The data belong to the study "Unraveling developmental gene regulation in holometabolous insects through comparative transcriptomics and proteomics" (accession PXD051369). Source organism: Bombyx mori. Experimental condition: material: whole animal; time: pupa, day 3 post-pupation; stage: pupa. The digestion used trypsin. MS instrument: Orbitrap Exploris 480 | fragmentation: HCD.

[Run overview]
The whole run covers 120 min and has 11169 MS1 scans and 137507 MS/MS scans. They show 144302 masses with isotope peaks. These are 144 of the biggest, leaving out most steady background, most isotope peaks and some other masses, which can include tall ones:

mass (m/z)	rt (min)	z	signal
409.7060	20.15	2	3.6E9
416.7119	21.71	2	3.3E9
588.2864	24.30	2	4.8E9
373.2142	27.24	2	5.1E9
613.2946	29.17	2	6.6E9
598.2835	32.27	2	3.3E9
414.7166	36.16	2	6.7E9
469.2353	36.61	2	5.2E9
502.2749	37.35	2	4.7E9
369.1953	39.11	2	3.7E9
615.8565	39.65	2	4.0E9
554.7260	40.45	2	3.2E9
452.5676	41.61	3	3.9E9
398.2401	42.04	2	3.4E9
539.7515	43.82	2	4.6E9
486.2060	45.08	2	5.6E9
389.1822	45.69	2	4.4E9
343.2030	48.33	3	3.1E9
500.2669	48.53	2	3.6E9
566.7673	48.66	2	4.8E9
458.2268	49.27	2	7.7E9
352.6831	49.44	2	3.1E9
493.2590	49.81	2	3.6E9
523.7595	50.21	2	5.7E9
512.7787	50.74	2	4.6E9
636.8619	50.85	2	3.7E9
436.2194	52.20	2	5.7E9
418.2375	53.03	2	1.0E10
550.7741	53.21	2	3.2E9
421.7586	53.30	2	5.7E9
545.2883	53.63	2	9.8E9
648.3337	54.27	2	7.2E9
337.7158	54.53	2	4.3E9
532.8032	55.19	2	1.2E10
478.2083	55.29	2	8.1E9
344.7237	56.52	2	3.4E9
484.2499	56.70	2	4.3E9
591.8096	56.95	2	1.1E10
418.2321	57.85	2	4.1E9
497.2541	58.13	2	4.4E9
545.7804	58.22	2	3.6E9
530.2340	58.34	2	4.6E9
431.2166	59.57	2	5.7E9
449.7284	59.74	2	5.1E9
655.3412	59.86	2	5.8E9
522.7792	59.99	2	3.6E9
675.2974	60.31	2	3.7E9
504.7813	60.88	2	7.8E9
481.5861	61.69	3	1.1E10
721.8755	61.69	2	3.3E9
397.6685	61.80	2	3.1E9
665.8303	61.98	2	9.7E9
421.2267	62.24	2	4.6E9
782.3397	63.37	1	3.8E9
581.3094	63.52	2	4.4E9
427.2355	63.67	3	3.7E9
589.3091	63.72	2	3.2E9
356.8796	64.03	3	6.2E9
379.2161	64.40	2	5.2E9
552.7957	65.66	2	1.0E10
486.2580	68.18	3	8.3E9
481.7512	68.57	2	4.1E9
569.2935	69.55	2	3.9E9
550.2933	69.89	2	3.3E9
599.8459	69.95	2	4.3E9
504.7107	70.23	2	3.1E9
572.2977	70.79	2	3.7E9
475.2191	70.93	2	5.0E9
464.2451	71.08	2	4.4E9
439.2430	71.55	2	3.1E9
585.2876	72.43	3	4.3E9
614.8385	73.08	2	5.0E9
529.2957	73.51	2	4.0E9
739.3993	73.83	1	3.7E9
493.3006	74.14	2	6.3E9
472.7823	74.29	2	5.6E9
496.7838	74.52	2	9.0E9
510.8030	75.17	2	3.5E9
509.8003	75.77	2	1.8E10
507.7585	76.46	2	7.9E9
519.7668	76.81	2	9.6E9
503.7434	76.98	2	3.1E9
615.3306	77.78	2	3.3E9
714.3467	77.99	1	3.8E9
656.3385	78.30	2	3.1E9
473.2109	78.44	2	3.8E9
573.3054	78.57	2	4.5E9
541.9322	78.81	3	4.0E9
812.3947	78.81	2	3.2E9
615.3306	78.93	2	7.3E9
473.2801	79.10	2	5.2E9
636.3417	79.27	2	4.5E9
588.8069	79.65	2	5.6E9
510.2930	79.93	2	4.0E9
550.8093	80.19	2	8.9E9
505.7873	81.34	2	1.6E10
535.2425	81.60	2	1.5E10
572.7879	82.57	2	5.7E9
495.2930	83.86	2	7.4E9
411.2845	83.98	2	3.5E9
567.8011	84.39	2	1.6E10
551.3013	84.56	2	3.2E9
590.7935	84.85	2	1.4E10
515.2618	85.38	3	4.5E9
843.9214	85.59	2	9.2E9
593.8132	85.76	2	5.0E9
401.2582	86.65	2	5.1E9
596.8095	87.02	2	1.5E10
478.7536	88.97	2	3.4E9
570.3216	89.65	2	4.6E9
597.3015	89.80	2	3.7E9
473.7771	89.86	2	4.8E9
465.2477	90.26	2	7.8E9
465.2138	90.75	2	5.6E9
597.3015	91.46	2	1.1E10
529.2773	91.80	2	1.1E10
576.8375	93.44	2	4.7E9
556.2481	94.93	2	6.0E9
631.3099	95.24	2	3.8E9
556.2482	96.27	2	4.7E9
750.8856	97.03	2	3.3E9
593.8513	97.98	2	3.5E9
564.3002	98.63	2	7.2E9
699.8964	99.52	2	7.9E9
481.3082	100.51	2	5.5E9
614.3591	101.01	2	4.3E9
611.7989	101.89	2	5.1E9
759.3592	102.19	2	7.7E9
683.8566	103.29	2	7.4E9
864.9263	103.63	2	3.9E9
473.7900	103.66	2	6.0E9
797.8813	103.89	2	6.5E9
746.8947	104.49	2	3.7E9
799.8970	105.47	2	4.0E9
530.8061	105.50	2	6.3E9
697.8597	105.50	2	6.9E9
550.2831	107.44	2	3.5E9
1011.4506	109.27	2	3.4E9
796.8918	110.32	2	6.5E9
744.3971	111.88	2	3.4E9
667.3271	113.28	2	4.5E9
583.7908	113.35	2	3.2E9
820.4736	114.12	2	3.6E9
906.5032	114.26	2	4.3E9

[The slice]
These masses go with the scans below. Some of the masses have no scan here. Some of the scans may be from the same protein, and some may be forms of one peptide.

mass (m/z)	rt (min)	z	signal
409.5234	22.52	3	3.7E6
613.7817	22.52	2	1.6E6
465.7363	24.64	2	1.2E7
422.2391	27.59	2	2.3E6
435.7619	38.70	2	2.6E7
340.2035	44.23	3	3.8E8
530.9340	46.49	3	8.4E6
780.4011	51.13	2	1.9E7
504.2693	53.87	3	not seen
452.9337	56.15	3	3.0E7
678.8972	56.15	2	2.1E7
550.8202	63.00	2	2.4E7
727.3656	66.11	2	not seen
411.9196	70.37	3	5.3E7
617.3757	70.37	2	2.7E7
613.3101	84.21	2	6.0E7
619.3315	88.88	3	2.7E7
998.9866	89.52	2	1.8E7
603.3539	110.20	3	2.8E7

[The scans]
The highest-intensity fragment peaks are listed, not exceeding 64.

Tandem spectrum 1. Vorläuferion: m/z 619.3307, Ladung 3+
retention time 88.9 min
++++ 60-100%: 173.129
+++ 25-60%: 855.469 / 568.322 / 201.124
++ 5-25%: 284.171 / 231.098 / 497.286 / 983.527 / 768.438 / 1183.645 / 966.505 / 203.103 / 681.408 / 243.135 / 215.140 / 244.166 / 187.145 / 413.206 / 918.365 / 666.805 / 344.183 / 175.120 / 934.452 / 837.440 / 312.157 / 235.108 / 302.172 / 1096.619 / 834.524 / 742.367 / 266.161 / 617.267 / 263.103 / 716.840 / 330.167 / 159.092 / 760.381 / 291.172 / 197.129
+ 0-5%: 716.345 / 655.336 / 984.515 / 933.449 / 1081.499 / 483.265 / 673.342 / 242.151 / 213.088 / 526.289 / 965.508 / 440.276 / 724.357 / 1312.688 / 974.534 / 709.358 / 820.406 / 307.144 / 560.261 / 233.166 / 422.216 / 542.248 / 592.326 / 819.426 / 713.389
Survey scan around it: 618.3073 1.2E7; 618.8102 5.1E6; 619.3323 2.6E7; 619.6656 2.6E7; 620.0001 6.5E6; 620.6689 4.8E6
Match: SLTELESLQSSIAGGVHK
How sure: 99%
Peak assignments: 173.129: a2; 187.145: LT-28 internal; 197.129: LT-18 internal; 201.124: b2; 203.103: TE-28 internal; 213.088: TE-18 internal; 215.140: LT internal; 231.098: TE internal; 242.151: LQ internal; 243.135: EL internal; 266.161: y2-18; 284.171: y2; 302.172: b3; 312.157: LES-18 internal; 330.167: LES internal; 344.183: LTE internal; 413.206: b4-18; 483.265: y10-18(2+); 497.286: y5; 526.289: b5-18; 568.322: y6; 592.326: y12(2+); 655.336: b6-18; 673.342: b6; 681.408: y7; 713.389: y14(2+); 742.367: b7-18; 760.381: b7; 768.438: y8; 819.426: y16-18(2+); 855.469: y9; 966.505: y10-17; 983.527: y10; 1096.619: y11; 1183.645: y12; 1312.688: y13

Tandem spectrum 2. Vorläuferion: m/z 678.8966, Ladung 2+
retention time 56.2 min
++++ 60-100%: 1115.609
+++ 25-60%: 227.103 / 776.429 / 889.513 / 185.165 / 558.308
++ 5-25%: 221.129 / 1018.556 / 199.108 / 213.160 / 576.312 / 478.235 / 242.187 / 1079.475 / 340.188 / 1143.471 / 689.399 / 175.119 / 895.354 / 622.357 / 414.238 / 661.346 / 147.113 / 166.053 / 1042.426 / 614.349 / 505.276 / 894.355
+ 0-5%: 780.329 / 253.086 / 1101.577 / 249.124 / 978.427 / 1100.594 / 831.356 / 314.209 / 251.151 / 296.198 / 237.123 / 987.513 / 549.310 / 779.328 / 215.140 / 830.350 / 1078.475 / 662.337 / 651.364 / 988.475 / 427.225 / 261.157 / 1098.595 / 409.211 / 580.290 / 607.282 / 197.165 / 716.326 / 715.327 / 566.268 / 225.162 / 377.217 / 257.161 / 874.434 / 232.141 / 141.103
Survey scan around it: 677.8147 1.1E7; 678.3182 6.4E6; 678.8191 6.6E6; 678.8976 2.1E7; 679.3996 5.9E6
Match: LKPEISLAQTTR
How sure: 99%
Peak assignments: 175.119: y1; 199.108: PE-28 internal; 225.162: b2-17; 227.103: PE internal; 242.187: b2; 340.188: PEI internal; 377.217: y3; 414.238: LAQT internal; 505.276: y4; 558.308: y10(2+); 576.312: y5; 622.357: y11(2+); 689.399: y6; 776.429: y7; 889.513: y8; 1018.556: y9; 1115.609: y10
Looks chimeric with: VITFDGDEPM(ox)SK, charge 2, m/z 677.81; its peaks: 147.113: y1; 213.160: b2; 314.209: b3; 478.235: y4; 607.282: y5; 779.328: y7; 894.355: y8

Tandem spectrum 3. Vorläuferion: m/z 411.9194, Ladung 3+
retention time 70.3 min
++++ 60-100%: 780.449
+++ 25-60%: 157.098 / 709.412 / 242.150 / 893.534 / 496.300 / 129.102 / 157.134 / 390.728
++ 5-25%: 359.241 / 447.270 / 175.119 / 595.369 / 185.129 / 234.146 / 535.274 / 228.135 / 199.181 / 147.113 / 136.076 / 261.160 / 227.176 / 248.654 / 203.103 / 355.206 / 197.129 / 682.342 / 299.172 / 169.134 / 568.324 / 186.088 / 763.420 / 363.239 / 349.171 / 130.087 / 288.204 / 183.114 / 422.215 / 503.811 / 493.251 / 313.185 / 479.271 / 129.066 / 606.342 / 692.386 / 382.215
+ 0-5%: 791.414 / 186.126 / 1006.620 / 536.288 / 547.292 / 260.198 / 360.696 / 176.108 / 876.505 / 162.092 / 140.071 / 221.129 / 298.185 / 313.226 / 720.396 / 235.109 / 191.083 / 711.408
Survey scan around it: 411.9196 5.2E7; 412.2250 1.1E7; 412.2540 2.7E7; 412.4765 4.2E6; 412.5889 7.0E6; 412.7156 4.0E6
Match: VGALLANVHALR
How sure: 99%
Peak assignments: 129.066: GA internal; 129.102: a2; 157.098: b2; 157.134: AL-28 internal; 175.119: y1; 185.129: AL internal; 186.088: AN internal; 199.181: LL-28 internal; 227.176: LL internal; 228.135: b3; 242.150: GAL internal; 248.654: y4(2+); 288.204: y2; 298.185: y5(2+); 299.172: LAN internal; 355.206: y6(2+); 359.241: y3; 382.215: y7-17(2+); 390.728: y7(2+); 422.215: ANVH internal; 447.270: y8(2+); 479.271: y4-17; 496.300: y4; 503.811: y9(2+); 595.369: y5; 692.386: y6-17; 709.412: y6; 763.420: y7-17; 780.449: y7; 876.505: y8-17; 893.534: y8; 1006.620: y9

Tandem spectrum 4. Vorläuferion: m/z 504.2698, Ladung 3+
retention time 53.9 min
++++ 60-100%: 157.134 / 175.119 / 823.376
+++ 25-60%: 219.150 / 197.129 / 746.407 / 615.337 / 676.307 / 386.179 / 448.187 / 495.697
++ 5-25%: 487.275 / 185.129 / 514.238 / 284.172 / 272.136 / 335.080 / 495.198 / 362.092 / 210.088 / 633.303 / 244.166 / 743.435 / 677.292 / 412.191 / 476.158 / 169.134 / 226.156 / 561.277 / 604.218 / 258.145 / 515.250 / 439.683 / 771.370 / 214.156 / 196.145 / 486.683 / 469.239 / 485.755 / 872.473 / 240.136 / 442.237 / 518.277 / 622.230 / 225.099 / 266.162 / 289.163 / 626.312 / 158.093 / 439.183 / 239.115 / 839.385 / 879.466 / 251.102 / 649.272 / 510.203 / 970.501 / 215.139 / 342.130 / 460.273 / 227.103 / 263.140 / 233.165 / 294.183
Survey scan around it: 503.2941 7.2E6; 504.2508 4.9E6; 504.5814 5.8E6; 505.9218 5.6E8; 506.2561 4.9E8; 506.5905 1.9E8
Match: QIEGISHSEIIER
How sure: 90%
Peak assignments: 158.093: y1-17; 175.119: y1; 214.156: a2; 442.237: y7(2+); 485.755: y8(2+); 746.407: y6; 970.501: y8

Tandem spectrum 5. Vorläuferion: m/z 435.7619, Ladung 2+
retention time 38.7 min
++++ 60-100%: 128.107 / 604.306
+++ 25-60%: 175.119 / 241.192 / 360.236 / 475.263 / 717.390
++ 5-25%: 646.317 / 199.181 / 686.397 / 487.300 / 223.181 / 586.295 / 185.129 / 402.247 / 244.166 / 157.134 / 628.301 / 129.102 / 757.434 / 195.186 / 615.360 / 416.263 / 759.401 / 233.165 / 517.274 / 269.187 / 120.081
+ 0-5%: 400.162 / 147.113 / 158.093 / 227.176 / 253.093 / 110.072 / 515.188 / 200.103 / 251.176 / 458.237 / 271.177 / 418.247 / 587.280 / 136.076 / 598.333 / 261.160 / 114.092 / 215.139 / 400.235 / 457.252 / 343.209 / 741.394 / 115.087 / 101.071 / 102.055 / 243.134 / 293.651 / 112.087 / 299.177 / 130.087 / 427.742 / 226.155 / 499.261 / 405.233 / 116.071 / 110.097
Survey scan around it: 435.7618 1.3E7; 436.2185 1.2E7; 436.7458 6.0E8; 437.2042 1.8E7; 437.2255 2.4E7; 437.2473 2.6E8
Match: LAAQAGALR
How sure: 99%
Peak assignments: 101.071: Q immonium; 112.087: R-17 immonium; 157.134: a2; 158.093: y1-17; 175.119: y1; 185.129: b2; 271.177: y2-17; 416.263: y4; 487.300: y5; 598.333: y6-17; 615.360: y6; 686.397: y7; 757.434: y8

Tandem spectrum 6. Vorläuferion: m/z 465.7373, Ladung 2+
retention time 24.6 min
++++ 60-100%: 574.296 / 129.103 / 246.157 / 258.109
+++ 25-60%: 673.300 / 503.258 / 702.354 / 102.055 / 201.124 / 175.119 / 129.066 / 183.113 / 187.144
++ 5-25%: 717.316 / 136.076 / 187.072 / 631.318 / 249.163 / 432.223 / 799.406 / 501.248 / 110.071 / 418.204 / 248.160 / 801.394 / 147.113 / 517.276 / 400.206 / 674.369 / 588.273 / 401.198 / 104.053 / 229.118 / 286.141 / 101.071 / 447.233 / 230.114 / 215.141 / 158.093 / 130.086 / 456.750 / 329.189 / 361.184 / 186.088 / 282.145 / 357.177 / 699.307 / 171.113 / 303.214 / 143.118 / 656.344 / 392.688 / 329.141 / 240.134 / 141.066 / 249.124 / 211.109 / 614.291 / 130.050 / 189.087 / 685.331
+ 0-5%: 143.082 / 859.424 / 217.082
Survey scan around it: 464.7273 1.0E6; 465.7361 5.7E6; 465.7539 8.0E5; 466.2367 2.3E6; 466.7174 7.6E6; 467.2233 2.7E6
Match: AGEVAAADAR
How sure: 99%
Peak assignments: 101.071: a2; 102.055: E immonium; 129.066: b2; 158.093: y1-17; 175.119: y1; 230.114: a3; 246.157: y2; 258.109: b3; 286.141: GEV internal; 357.177: b4; 361.184: y3; 432.223: y4; 503.258: y5; 574.296: y6; 656.344: y7-17; 859.424: y9

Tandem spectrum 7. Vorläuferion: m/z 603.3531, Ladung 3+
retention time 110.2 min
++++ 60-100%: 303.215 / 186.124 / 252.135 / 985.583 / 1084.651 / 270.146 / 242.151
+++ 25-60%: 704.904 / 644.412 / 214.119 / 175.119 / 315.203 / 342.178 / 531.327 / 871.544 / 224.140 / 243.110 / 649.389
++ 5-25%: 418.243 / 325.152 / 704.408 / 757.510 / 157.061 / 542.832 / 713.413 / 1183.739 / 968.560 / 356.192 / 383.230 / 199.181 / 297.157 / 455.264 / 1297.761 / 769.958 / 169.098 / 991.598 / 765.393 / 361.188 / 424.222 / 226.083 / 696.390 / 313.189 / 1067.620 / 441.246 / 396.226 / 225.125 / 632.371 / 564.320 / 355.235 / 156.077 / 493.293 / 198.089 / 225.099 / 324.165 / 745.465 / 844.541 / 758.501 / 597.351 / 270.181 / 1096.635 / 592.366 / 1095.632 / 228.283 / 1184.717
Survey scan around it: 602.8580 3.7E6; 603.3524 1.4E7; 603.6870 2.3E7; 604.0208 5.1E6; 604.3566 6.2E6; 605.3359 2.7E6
Match: not identified

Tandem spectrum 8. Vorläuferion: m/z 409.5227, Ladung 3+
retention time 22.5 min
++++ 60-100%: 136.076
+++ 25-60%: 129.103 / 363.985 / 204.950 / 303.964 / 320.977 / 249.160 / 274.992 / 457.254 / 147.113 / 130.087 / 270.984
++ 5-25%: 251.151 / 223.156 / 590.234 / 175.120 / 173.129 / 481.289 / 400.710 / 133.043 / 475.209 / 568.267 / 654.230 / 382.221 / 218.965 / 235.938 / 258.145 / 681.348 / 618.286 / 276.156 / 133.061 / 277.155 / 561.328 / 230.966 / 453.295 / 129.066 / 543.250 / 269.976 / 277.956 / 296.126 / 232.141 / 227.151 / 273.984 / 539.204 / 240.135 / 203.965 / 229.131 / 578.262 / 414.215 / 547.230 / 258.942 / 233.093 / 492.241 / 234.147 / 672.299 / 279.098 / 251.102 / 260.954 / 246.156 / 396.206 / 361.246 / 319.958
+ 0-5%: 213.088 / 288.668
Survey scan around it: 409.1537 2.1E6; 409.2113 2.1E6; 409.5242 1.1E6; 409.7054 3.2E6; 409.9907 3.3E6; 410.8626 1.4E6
Match: AGDSEKEEFSK
How sure: 90%
Peak assignments: 129.066: b2; 129.103: y1-18; 130.087: y1-17; 147.113: y1; 234.147: y2; 492.241: y8(2+); 578.262: y10(2+)

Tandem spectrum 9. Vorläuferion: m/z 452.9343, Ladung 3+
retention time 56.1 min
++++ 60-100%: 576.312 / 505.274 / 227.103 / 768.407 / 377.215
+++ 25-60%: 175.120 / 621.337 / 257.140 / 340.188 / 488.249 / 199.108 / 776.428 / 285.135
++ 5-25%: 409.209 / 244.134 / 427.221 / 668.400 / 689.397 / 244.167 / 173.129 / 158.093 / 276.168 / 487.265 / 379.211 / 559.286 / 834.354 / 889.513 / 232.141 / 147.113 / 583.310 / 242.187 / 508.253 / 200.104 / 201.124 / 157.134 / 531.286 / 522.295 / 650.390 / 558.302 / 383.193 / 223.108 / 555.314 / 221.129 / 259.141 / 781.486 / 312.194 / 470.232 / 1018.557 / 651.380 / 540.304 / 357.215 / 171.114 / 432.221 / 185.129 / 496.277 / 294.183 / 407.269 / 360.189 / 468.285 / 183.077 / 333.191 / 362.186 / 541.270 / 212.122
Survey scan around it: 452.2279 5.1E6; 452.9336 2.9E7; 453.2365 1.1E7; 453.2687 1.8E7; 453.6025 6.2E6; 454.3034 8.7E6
Same neutral mass as scan 2, in a different charge state and at about the same time. Recurring here: that scan's y3, y4, y5, y6, y7, y8, y9 and y10(2+).
Match: LKPEISLAQTTR
How sure: 99%
Peak assignments: 157.134: LA-28 internal; 158.093: y1-17; 173.129: IS-28 internal; 175.120: y1; 185.129: LA internal; 199.108: PE-28 internal; 200.104: AQ internal; 201.124: IS internal; 227.103: PE internal; 242.187: b2; 244.134: y4-18(2+); 259.141: y2-17; 276.168: y2; 340.188: y9(3+); 360.189: y3-17; 377.215: y3; 427.221: PEIS internal; 468.285: b4; 487.265: y4-18; 488.249: y4-17; 505.274: y4; 540.304: PEISL internal; 558.302: y10(2+); 559.286: y5-17; 576.312: y5; 650.390: b6-18; 668.400: b6; 689.397: y6; 776.428: y7; 781.486: b7; 889.513: y8; 1018.557: y9

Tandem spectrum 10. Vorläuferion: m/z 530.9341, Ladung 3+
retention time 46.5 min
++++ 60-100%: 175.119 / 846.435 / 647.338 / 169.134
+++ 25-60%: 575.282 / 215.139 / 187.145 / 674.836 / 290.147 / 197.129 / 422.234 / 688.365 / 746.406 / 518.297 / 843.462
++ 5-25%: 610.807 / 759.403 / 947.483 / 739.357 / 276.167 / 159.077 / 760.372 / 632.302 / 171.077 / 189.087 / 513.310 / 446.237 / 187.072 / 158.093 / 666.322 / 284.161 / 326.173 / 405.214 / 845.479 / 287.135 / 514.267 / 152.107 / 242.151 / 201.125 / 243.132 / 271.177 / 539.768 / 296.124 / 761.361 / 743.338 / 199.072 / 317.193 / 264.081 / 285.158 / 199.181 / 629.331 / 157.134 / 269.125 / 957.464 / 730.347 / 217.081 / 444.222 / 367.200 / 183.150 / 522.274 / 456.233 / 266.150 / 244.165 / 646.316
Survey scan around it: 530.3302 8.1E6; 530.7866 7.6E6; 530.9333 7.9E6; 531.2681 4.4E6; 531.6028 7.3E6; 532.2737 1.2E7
Match: LEQAAGVRDEEAFR
How sure: 99%
Peak assignments: 158.093: y1-17; 175.119: y1; 215.139: a2; 243.132: b2; 522.274: y4; 539.768: y9(2+); 575.282: y10(2+); 610.807: y11(2+); 666.322: y12-17(2+); 674.836: y12(2+); 730.347: y13-18(2+); 739.357: y13(2+)
Looks chimeric with: LTSAIEEAAR, charge 2, m/z 530.78; its peaks: 317.193: y3; 446.237: y4; 688.365: y6; 759.403: y7; 846.435: y8; 947.483: y9

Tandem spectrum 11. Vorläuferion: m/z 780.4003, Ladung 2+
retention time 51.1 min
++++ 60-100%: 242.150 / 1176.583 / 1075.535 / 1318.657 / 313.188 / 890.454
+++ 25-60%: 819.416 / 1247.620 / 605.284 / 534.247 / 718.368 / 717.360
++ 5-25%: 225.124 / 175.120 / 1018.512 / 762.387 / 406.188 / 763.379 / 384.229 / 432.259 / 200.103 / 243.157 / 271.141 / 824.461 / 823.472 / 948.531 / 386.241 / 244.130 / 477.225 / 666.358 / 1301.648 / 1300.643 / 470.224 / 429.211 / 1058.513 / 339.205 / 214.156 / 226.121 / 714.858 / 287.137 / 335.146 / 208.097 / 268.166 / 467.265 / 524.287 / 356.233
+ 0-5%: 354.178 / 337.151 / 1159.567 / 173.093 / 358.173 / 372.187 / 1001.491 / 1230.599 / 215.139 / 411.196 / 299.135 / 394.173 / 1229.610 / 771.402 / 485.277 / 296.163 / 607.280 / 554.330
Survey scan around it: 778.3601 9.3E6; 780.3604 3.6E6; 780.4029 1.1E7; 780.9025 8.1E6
Match: LQAATGQATLAGAAC(cam)R
How sure: 99%
Peak assignments: 173.093: AT internal; 175.120: y1; 200.103: QA internal; 214.156: a2; 215.139: TL internal; 225.124: b2-17; 226.121: AAT-18 internal; 242.150: b2; 244.130: AAT internal; 271.141: QAA internal; 287.137: TGQ internal; 296.163: b3-17; 313.188: b3; 356.233: a4; 358.173: ATGQ internal; 372.187: QAAT internal; 384.229: b4; 406.188: y3; 467.265: b5-18; 477.225: y4; 485.277: b5; 524.287: b6-18; 534.247: y5; 605.284: y6; 714.858: y15-18(2+); 718.368: y7; 771.402: p-18(2+); 819.416: y8; 890.454: y9; 1001.491: y10-17; 1018.512: y10; 1058.513: y11-17; 1075.535: y11; 1176.583: y12; 1229.610: y13-18; 1230.599: y13-17; 1247.620: y13; 1300.643: y14-18; 1301.648: y14-18 13C; 1318.657: y14

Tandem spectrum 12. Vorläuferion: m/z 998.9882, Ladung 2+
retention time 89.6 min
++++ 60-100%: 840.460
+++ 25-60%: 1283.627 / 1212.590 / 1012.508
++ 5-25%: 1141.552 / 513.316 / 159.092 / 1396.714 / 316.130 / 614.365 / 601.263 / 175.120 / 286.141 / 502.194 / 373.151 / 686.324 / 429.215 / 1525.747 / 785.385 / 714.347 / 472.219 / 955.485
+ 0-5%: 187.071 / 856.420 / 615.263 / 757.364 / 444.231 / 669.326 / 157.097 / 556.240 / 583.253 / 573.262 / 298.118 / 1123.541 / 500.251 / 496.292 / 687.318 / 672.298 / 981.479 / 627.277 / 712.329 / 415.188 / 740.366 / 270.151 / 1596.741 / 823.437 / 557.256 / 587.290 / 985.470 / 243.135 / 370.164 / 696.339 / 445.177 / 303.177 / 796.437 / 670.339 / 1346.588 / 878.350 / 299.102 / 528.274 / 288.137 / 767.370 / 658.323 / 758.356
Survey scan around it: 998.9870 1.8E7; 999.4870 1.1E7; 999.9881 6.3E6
Match: VGEWELAAEGDPETPLQR
How sure: 99%
Peak assignments: 157.097: b2; 159.092: W immonium; 175.120: y1; 187.071: GE internal; 243.135: EL internal; 286.141: b3; 288.137: EW-28 internal; 298.118: EW-18 internal; 303.177: y2; 316.130: EW internal; 373.151: GEW internal; 429.215: WEL internal; 472.219: b4; 496.292: y4-17; 500.251: WELA internal; 502.194: GEWE internal; 513.316: y4; 583.253: b5-18; 601.263: b5; 614.365: y5; 696.339: b6-18; 714.347: b6; 767.370: b7-18; 785.385: b7; 823.437: y7-17; 840.460: y7; 856.420: b8; 955.485: y8; 985.470: b9; 1012.508: y9; 1123.541: y10-18; 1141.552: y10; 1212.590: y11; 1283.627: y12; 1396.714: y13; 1525.747: y14

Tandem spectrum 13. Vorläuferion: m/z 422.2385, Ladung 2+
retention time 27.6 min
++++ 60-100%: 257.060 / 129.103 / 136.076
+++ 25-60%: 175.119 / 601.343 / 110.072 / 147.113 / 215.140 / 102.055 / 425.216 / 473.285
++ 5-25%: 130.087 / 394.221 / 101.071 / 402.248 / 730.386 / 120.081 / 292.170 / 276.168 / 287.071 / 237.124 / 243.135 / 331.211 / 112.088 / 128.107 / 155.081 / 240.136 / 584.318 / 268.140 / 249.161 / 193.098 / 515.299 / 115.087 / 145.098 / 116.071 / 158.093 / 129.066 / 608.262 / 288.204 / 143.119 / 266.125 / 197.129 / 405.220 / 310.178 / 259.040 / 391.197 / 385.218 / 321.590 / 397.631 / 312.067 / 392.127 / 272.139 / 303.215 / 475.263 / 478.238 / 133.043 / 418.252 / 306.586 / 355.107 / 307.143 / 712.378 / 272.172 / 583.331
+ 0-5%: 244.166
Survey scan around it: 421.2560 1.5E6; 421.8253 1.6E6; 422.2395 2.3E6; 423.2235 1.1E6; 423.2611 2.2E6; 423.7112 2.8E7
Match: LEQAAGVR
How sure: 98%
Peak assignments: 101.071: Q immonium; 102.055: E immonium; 112.088: R-17 immonium; 158.093: y1-17; 175.119: y1; 215.140: a2; 243.135: b2; 331.211: y3; 385.218: y4-17; 402.248: y4; 473.285: y5; 584.318: y6-17; 601.343: y6; 712.378: y7-18; 730.386: y7

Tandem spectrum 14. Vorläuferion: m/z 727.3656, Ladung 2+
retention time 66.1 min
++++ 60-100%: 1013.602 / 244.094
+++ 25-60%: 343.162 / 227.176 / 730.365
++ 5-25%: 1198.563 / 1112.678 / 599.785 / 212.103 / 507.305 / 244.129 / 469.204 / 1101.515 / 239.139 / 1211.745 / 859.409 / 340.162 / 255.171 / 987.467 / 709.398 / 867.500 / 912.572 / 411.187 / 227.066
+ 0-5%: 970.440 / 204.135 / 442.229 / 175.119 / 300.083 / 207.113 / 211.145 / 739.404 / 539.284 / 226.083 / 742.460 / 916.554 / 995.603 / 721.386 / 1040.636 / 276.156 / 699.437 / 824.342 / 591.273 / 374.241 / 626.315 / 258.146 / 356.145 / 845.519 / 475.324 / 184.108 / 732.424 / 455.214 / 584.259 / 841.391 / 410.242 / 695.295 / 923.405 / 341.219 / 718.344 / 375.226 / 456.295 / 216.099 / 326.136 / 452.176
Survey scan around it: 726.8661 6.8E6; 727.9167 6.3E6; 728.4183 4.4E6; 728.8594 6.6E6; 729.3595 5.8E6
Match: none found
Seems to contain ions of: DQVVPALQESLKK, charge 2, m/z 727.92; its peaks: 244.094: b2; 343.162: b3; 442.229: b4; 475.324: y4; 539.284: b5; 732.424: y6; 1013.602: y9

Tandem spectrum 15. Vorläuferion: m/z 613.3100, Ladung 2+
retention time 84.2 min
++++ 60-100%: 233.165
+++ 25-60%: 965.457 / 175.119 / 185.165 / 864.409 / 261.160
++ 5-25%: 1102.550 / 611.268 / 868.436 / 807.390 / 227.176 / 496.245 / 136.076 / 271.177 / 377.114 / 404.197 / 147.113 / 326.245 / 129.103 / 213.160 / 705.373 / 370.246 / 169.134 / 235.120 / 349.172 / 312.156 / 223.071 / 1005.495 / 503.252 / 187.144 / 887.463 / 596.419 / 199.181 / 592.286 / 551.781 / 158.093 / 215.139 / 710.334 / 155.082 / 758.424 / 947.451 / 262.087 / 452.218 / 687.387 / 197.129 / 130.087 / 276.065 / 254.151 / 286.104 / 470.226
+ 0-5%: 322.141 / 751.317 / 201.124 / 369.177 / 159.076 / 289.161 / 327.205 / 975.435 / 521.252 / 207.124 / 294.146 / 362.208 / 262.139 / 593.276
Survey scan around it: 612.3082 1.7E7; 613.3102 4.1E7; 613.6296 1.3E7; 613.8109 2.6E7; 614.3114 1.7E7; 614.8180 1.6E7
Match: FLTGPVDFSDK
How sure: 99%
Peak assignments: 129.103: y1-18; 130.087: y1-17; 147.113: y1; 155.082: GP internal; 159.076: TG internal; 169.134: PV-28 internal; 187.144: LT-28 internal; 197.129: PV internal; 215.139: LT internal; 233.165: a2; 254.151: GPV internal; 261.160: b2; 262.139: y2; 312.156: PVD internal; 349.172: y3; 362.208: b3; 369.177: GPVD internal; 404.197: y7(2+); 496.245: y4; 611.268: y5; 710.334: y6; 807.390: y7; 864.409: y8; 947.451: y9-18; 965.457: y9

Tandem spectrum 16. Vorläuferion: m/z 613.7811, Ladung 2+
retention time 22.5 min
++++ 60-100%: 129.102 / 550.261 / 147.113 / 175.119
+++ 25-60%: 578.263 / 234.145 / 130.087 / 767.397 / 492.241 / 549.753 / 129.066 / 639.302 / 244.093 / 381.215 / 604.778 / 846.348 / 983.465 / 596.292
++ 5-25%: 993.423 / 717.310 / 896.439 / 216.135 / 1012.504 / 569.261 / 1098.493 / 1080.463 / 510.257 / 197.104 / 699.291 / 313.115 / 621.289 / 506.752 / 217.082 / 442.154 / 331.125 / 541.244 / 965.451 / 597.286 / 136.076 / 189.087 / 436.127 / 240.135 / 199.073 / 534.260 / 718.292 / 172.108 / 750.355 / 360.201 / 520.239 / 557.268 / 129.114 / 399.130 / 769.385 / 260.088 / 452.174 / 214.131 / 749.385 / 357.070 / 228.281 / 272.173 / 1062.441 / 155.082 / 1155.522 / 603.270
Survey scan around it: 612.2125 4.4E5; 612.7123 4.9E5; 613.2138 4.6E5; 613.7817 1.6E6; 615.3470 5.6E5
The same neutral mass as scan 8, in a different charge state and at about the same time. The peaks in common include that scan's b2, y1, y2, y8(2+) and y10(2+).
Match: AGDSEKEEFSK
How sure: 99%
Peak assignments: 129.066: b2; 129.102: y1-18; 130.087: y1-17; 147.113: y1; 189.087: SE-28 internal; 199.073: SE-18 internal; 216.135: y2-18; 217.082: SE internal; 234.145: y2; 244.093: b3; 260.088: GDS internal; 313.115: b4-18; 331.125: b4; 381.215: y3; 442.154: b5-18; 492.241: y8(2+); 510.257: y4; 534.260: KEEF internal; 541.244: y9-17(2+); 549.753: y9(2+); 569.261: y10-18(2+); 578.263: y10(2+); 604.778: p-18(2+); 621.289: y5-18; 639.302: y5; 699.291: b7-18; 717.310: b7; 749.385: y6-18; 767.397: y6; 846.348: b8; 896.439: y7; 965.451: y8-18; 983.465: y8; 993.423: b9; 1062.441: b10-18; 1080.463: b10; 1098.493: y9; 1155.522: y10

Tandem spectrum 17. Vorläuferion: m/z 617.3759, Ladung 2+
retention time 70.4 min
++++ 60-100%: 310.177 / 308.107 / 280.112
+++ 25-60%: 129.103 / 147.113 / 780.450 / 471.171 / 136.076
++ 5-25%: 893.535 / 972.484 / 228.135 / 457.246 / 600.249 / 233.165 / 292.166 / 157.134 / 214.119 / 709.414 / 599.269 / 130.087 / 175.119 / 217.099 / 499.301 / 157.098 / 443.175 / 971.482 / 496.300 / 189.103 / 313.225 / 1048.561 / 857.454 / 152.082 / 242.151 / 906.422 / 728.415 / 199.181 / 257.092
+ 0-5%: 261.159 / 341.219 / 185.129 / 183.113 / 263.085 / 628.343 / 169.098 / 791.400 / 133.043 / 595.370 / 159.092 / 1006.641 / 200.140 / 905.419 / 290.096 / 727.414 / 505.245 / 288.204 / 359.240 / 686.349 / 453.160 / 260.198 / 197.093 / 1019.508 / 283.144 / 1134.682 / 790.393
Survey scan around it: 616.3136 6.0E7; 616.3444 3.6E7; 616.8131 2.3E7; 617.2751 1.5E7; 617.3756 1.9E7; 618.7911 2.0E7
The same neutral mass as scan 3, at another charge and at about the same time. The peaks in common include that scan's y1, y2, y3, y4, y5, y6, y7 and y8.
Match: VGALLANVHALR
How sure: 99%
Peak assignments: 129.103: a2; 157.098: b2; 175.119: y1; 200.140: a3; 228.135: b3; 288.204: y2; 313.225: a4; 341.219: b4; 359.240: y3; 496.300: y4; 595.370: y5; 709.414: y6; 780.450: y7; 893.535: y8; 1134.682: y11
Looks chimeric with: FLDEVEPQVR, charge 2, m/z 616.32; its peaks: 261.159: b2; 499.301: y4; 628.343: y5; 727.414: y6; 971.482: y8

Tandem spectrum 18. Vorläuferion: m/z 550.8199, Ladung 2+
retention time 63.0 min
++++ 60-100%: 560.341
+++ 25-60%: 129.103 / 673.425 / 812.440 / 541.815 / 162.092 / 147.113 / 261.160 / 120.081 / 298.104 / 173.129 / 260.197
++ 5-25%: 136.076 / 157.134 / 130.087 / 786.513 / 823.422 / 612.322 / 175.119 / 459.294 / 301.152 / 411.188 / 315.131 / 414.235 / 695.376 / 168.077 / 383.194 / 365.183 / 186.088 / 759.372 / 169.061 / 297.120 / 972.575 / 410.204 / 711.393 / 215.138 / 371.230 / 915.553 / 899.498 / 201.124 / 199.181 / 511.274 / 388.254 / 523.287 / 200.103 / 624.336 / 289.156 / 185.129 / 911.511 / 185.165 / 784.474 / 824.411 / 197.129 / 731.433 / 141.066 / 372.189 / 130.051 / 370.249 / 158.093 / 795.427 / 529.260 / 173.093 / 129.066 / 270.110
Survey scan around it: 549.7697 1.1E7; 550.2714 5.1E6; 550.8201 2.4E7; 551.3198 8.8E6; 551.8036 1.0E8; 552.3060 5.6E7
Match: QGELITAQLK
How sure: 99%
Peak assignments: 129.103: y1-18; 130.087: y1-17; 147.113: y1; 158.093: a2; 168.077: b2-18; 169.061: b2-17; 173.093: TA internal; 186.088: b2; 197.129: IT-18 internal; 200.103: AQ internal; 215.138: IT internal; 260.197: y2; 297.120: b3-18; 298.104: b3-17; 301.152: TAQ internal; 315.131: b3; 371.230: y3-17; 388.254: y3; 410.204: b4-18; 411.188: b4-17; 414.235: ITAQ internal; 459.294: y4; 523.287: b5-18; 541.815: p-18(2+); 560.341: y5; 624.336: b6-18; 673.425: y6; 695.376: b7-18; 786.513: y7; 824.411: b8-17; 915.553: y8; 972.575: y9

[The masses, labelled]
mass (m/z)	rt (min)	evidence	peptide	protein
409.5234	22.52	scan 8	AGDSEKEEFSK	Dynactin subunit 2 (A0A8R1WKY0)
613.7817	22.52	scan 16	AGDSEKEEFSK	Dynactin subunit 2 (A0A8R1WKY0)
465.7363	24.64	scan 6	AGEVAAADAR	Dynactin subunit 2 (A0A8R1WKY0)
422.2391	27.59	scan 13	LEQAAGVR	Dynactin subunit 2 (A0A8R1WKY0)
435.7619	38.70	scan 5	LAAQAGALR	Dynactin subunit 2 (A0A8R1WKY0)
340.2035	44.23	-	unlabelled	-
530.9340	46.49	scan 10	LEQAAGVRDEEAFR	Dynactin subunit 2 (A0A8R1WKY0)
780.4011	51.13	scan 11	LQAATGQATLAGAAC(cam)R	Dynactin subunit 2 (A0A8R1WKY0)
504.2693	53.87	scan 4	QIEGISHSEIIER	Dynactin subunit 2 (A0A8R1WKY0)
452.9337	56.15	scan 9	LKPEISLAQTTR	Dynactin subunit 2 (A0A8R1WKY0)
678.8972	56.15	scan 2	LKPEISLAQTTR	Dynactin subunit 2 (A0A8R1WKY0)
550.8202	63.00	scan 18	QGELITAQLK	Dynactin subunit 2 (A0A8R1WKY0)
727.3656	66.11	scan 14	unlabelled	-
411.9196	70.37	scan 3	VGALLANVHALR	Dynactin subunit 2 (A0A8R1WKY0)
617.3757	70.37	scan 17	VGALLANVHALR	Dynactin subunit 2 (A0A8R1WKY0)
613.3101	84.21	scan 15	FLTGPVDFSDK	Dynactin subunit 2 (A0A8R1WKY0)
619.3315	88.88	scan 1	SLTELESLQSSIAGGVHK	Dynactin subunit 2 (A0A8R1WKY0)
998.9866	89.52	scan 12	VGEWELAAEGDPETPLQR	Dynactin subunit 2 (A0A8R1WKY0)
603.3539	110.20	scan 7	unlabelled	-

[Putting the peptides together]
- Scans 1, 2, 3, 4, 5, 6, 8, 9, 10, 11, 12, 13, 15, 16, 17 and 18: 13 peptides of Dynactin subunit 2 (101735731, A0A8R1WKY0). These scans cover residues 60-70, 81-98, 120-130, 172-193, 204-217, 219-265, 288-300 and 317-334 of its 371 residues.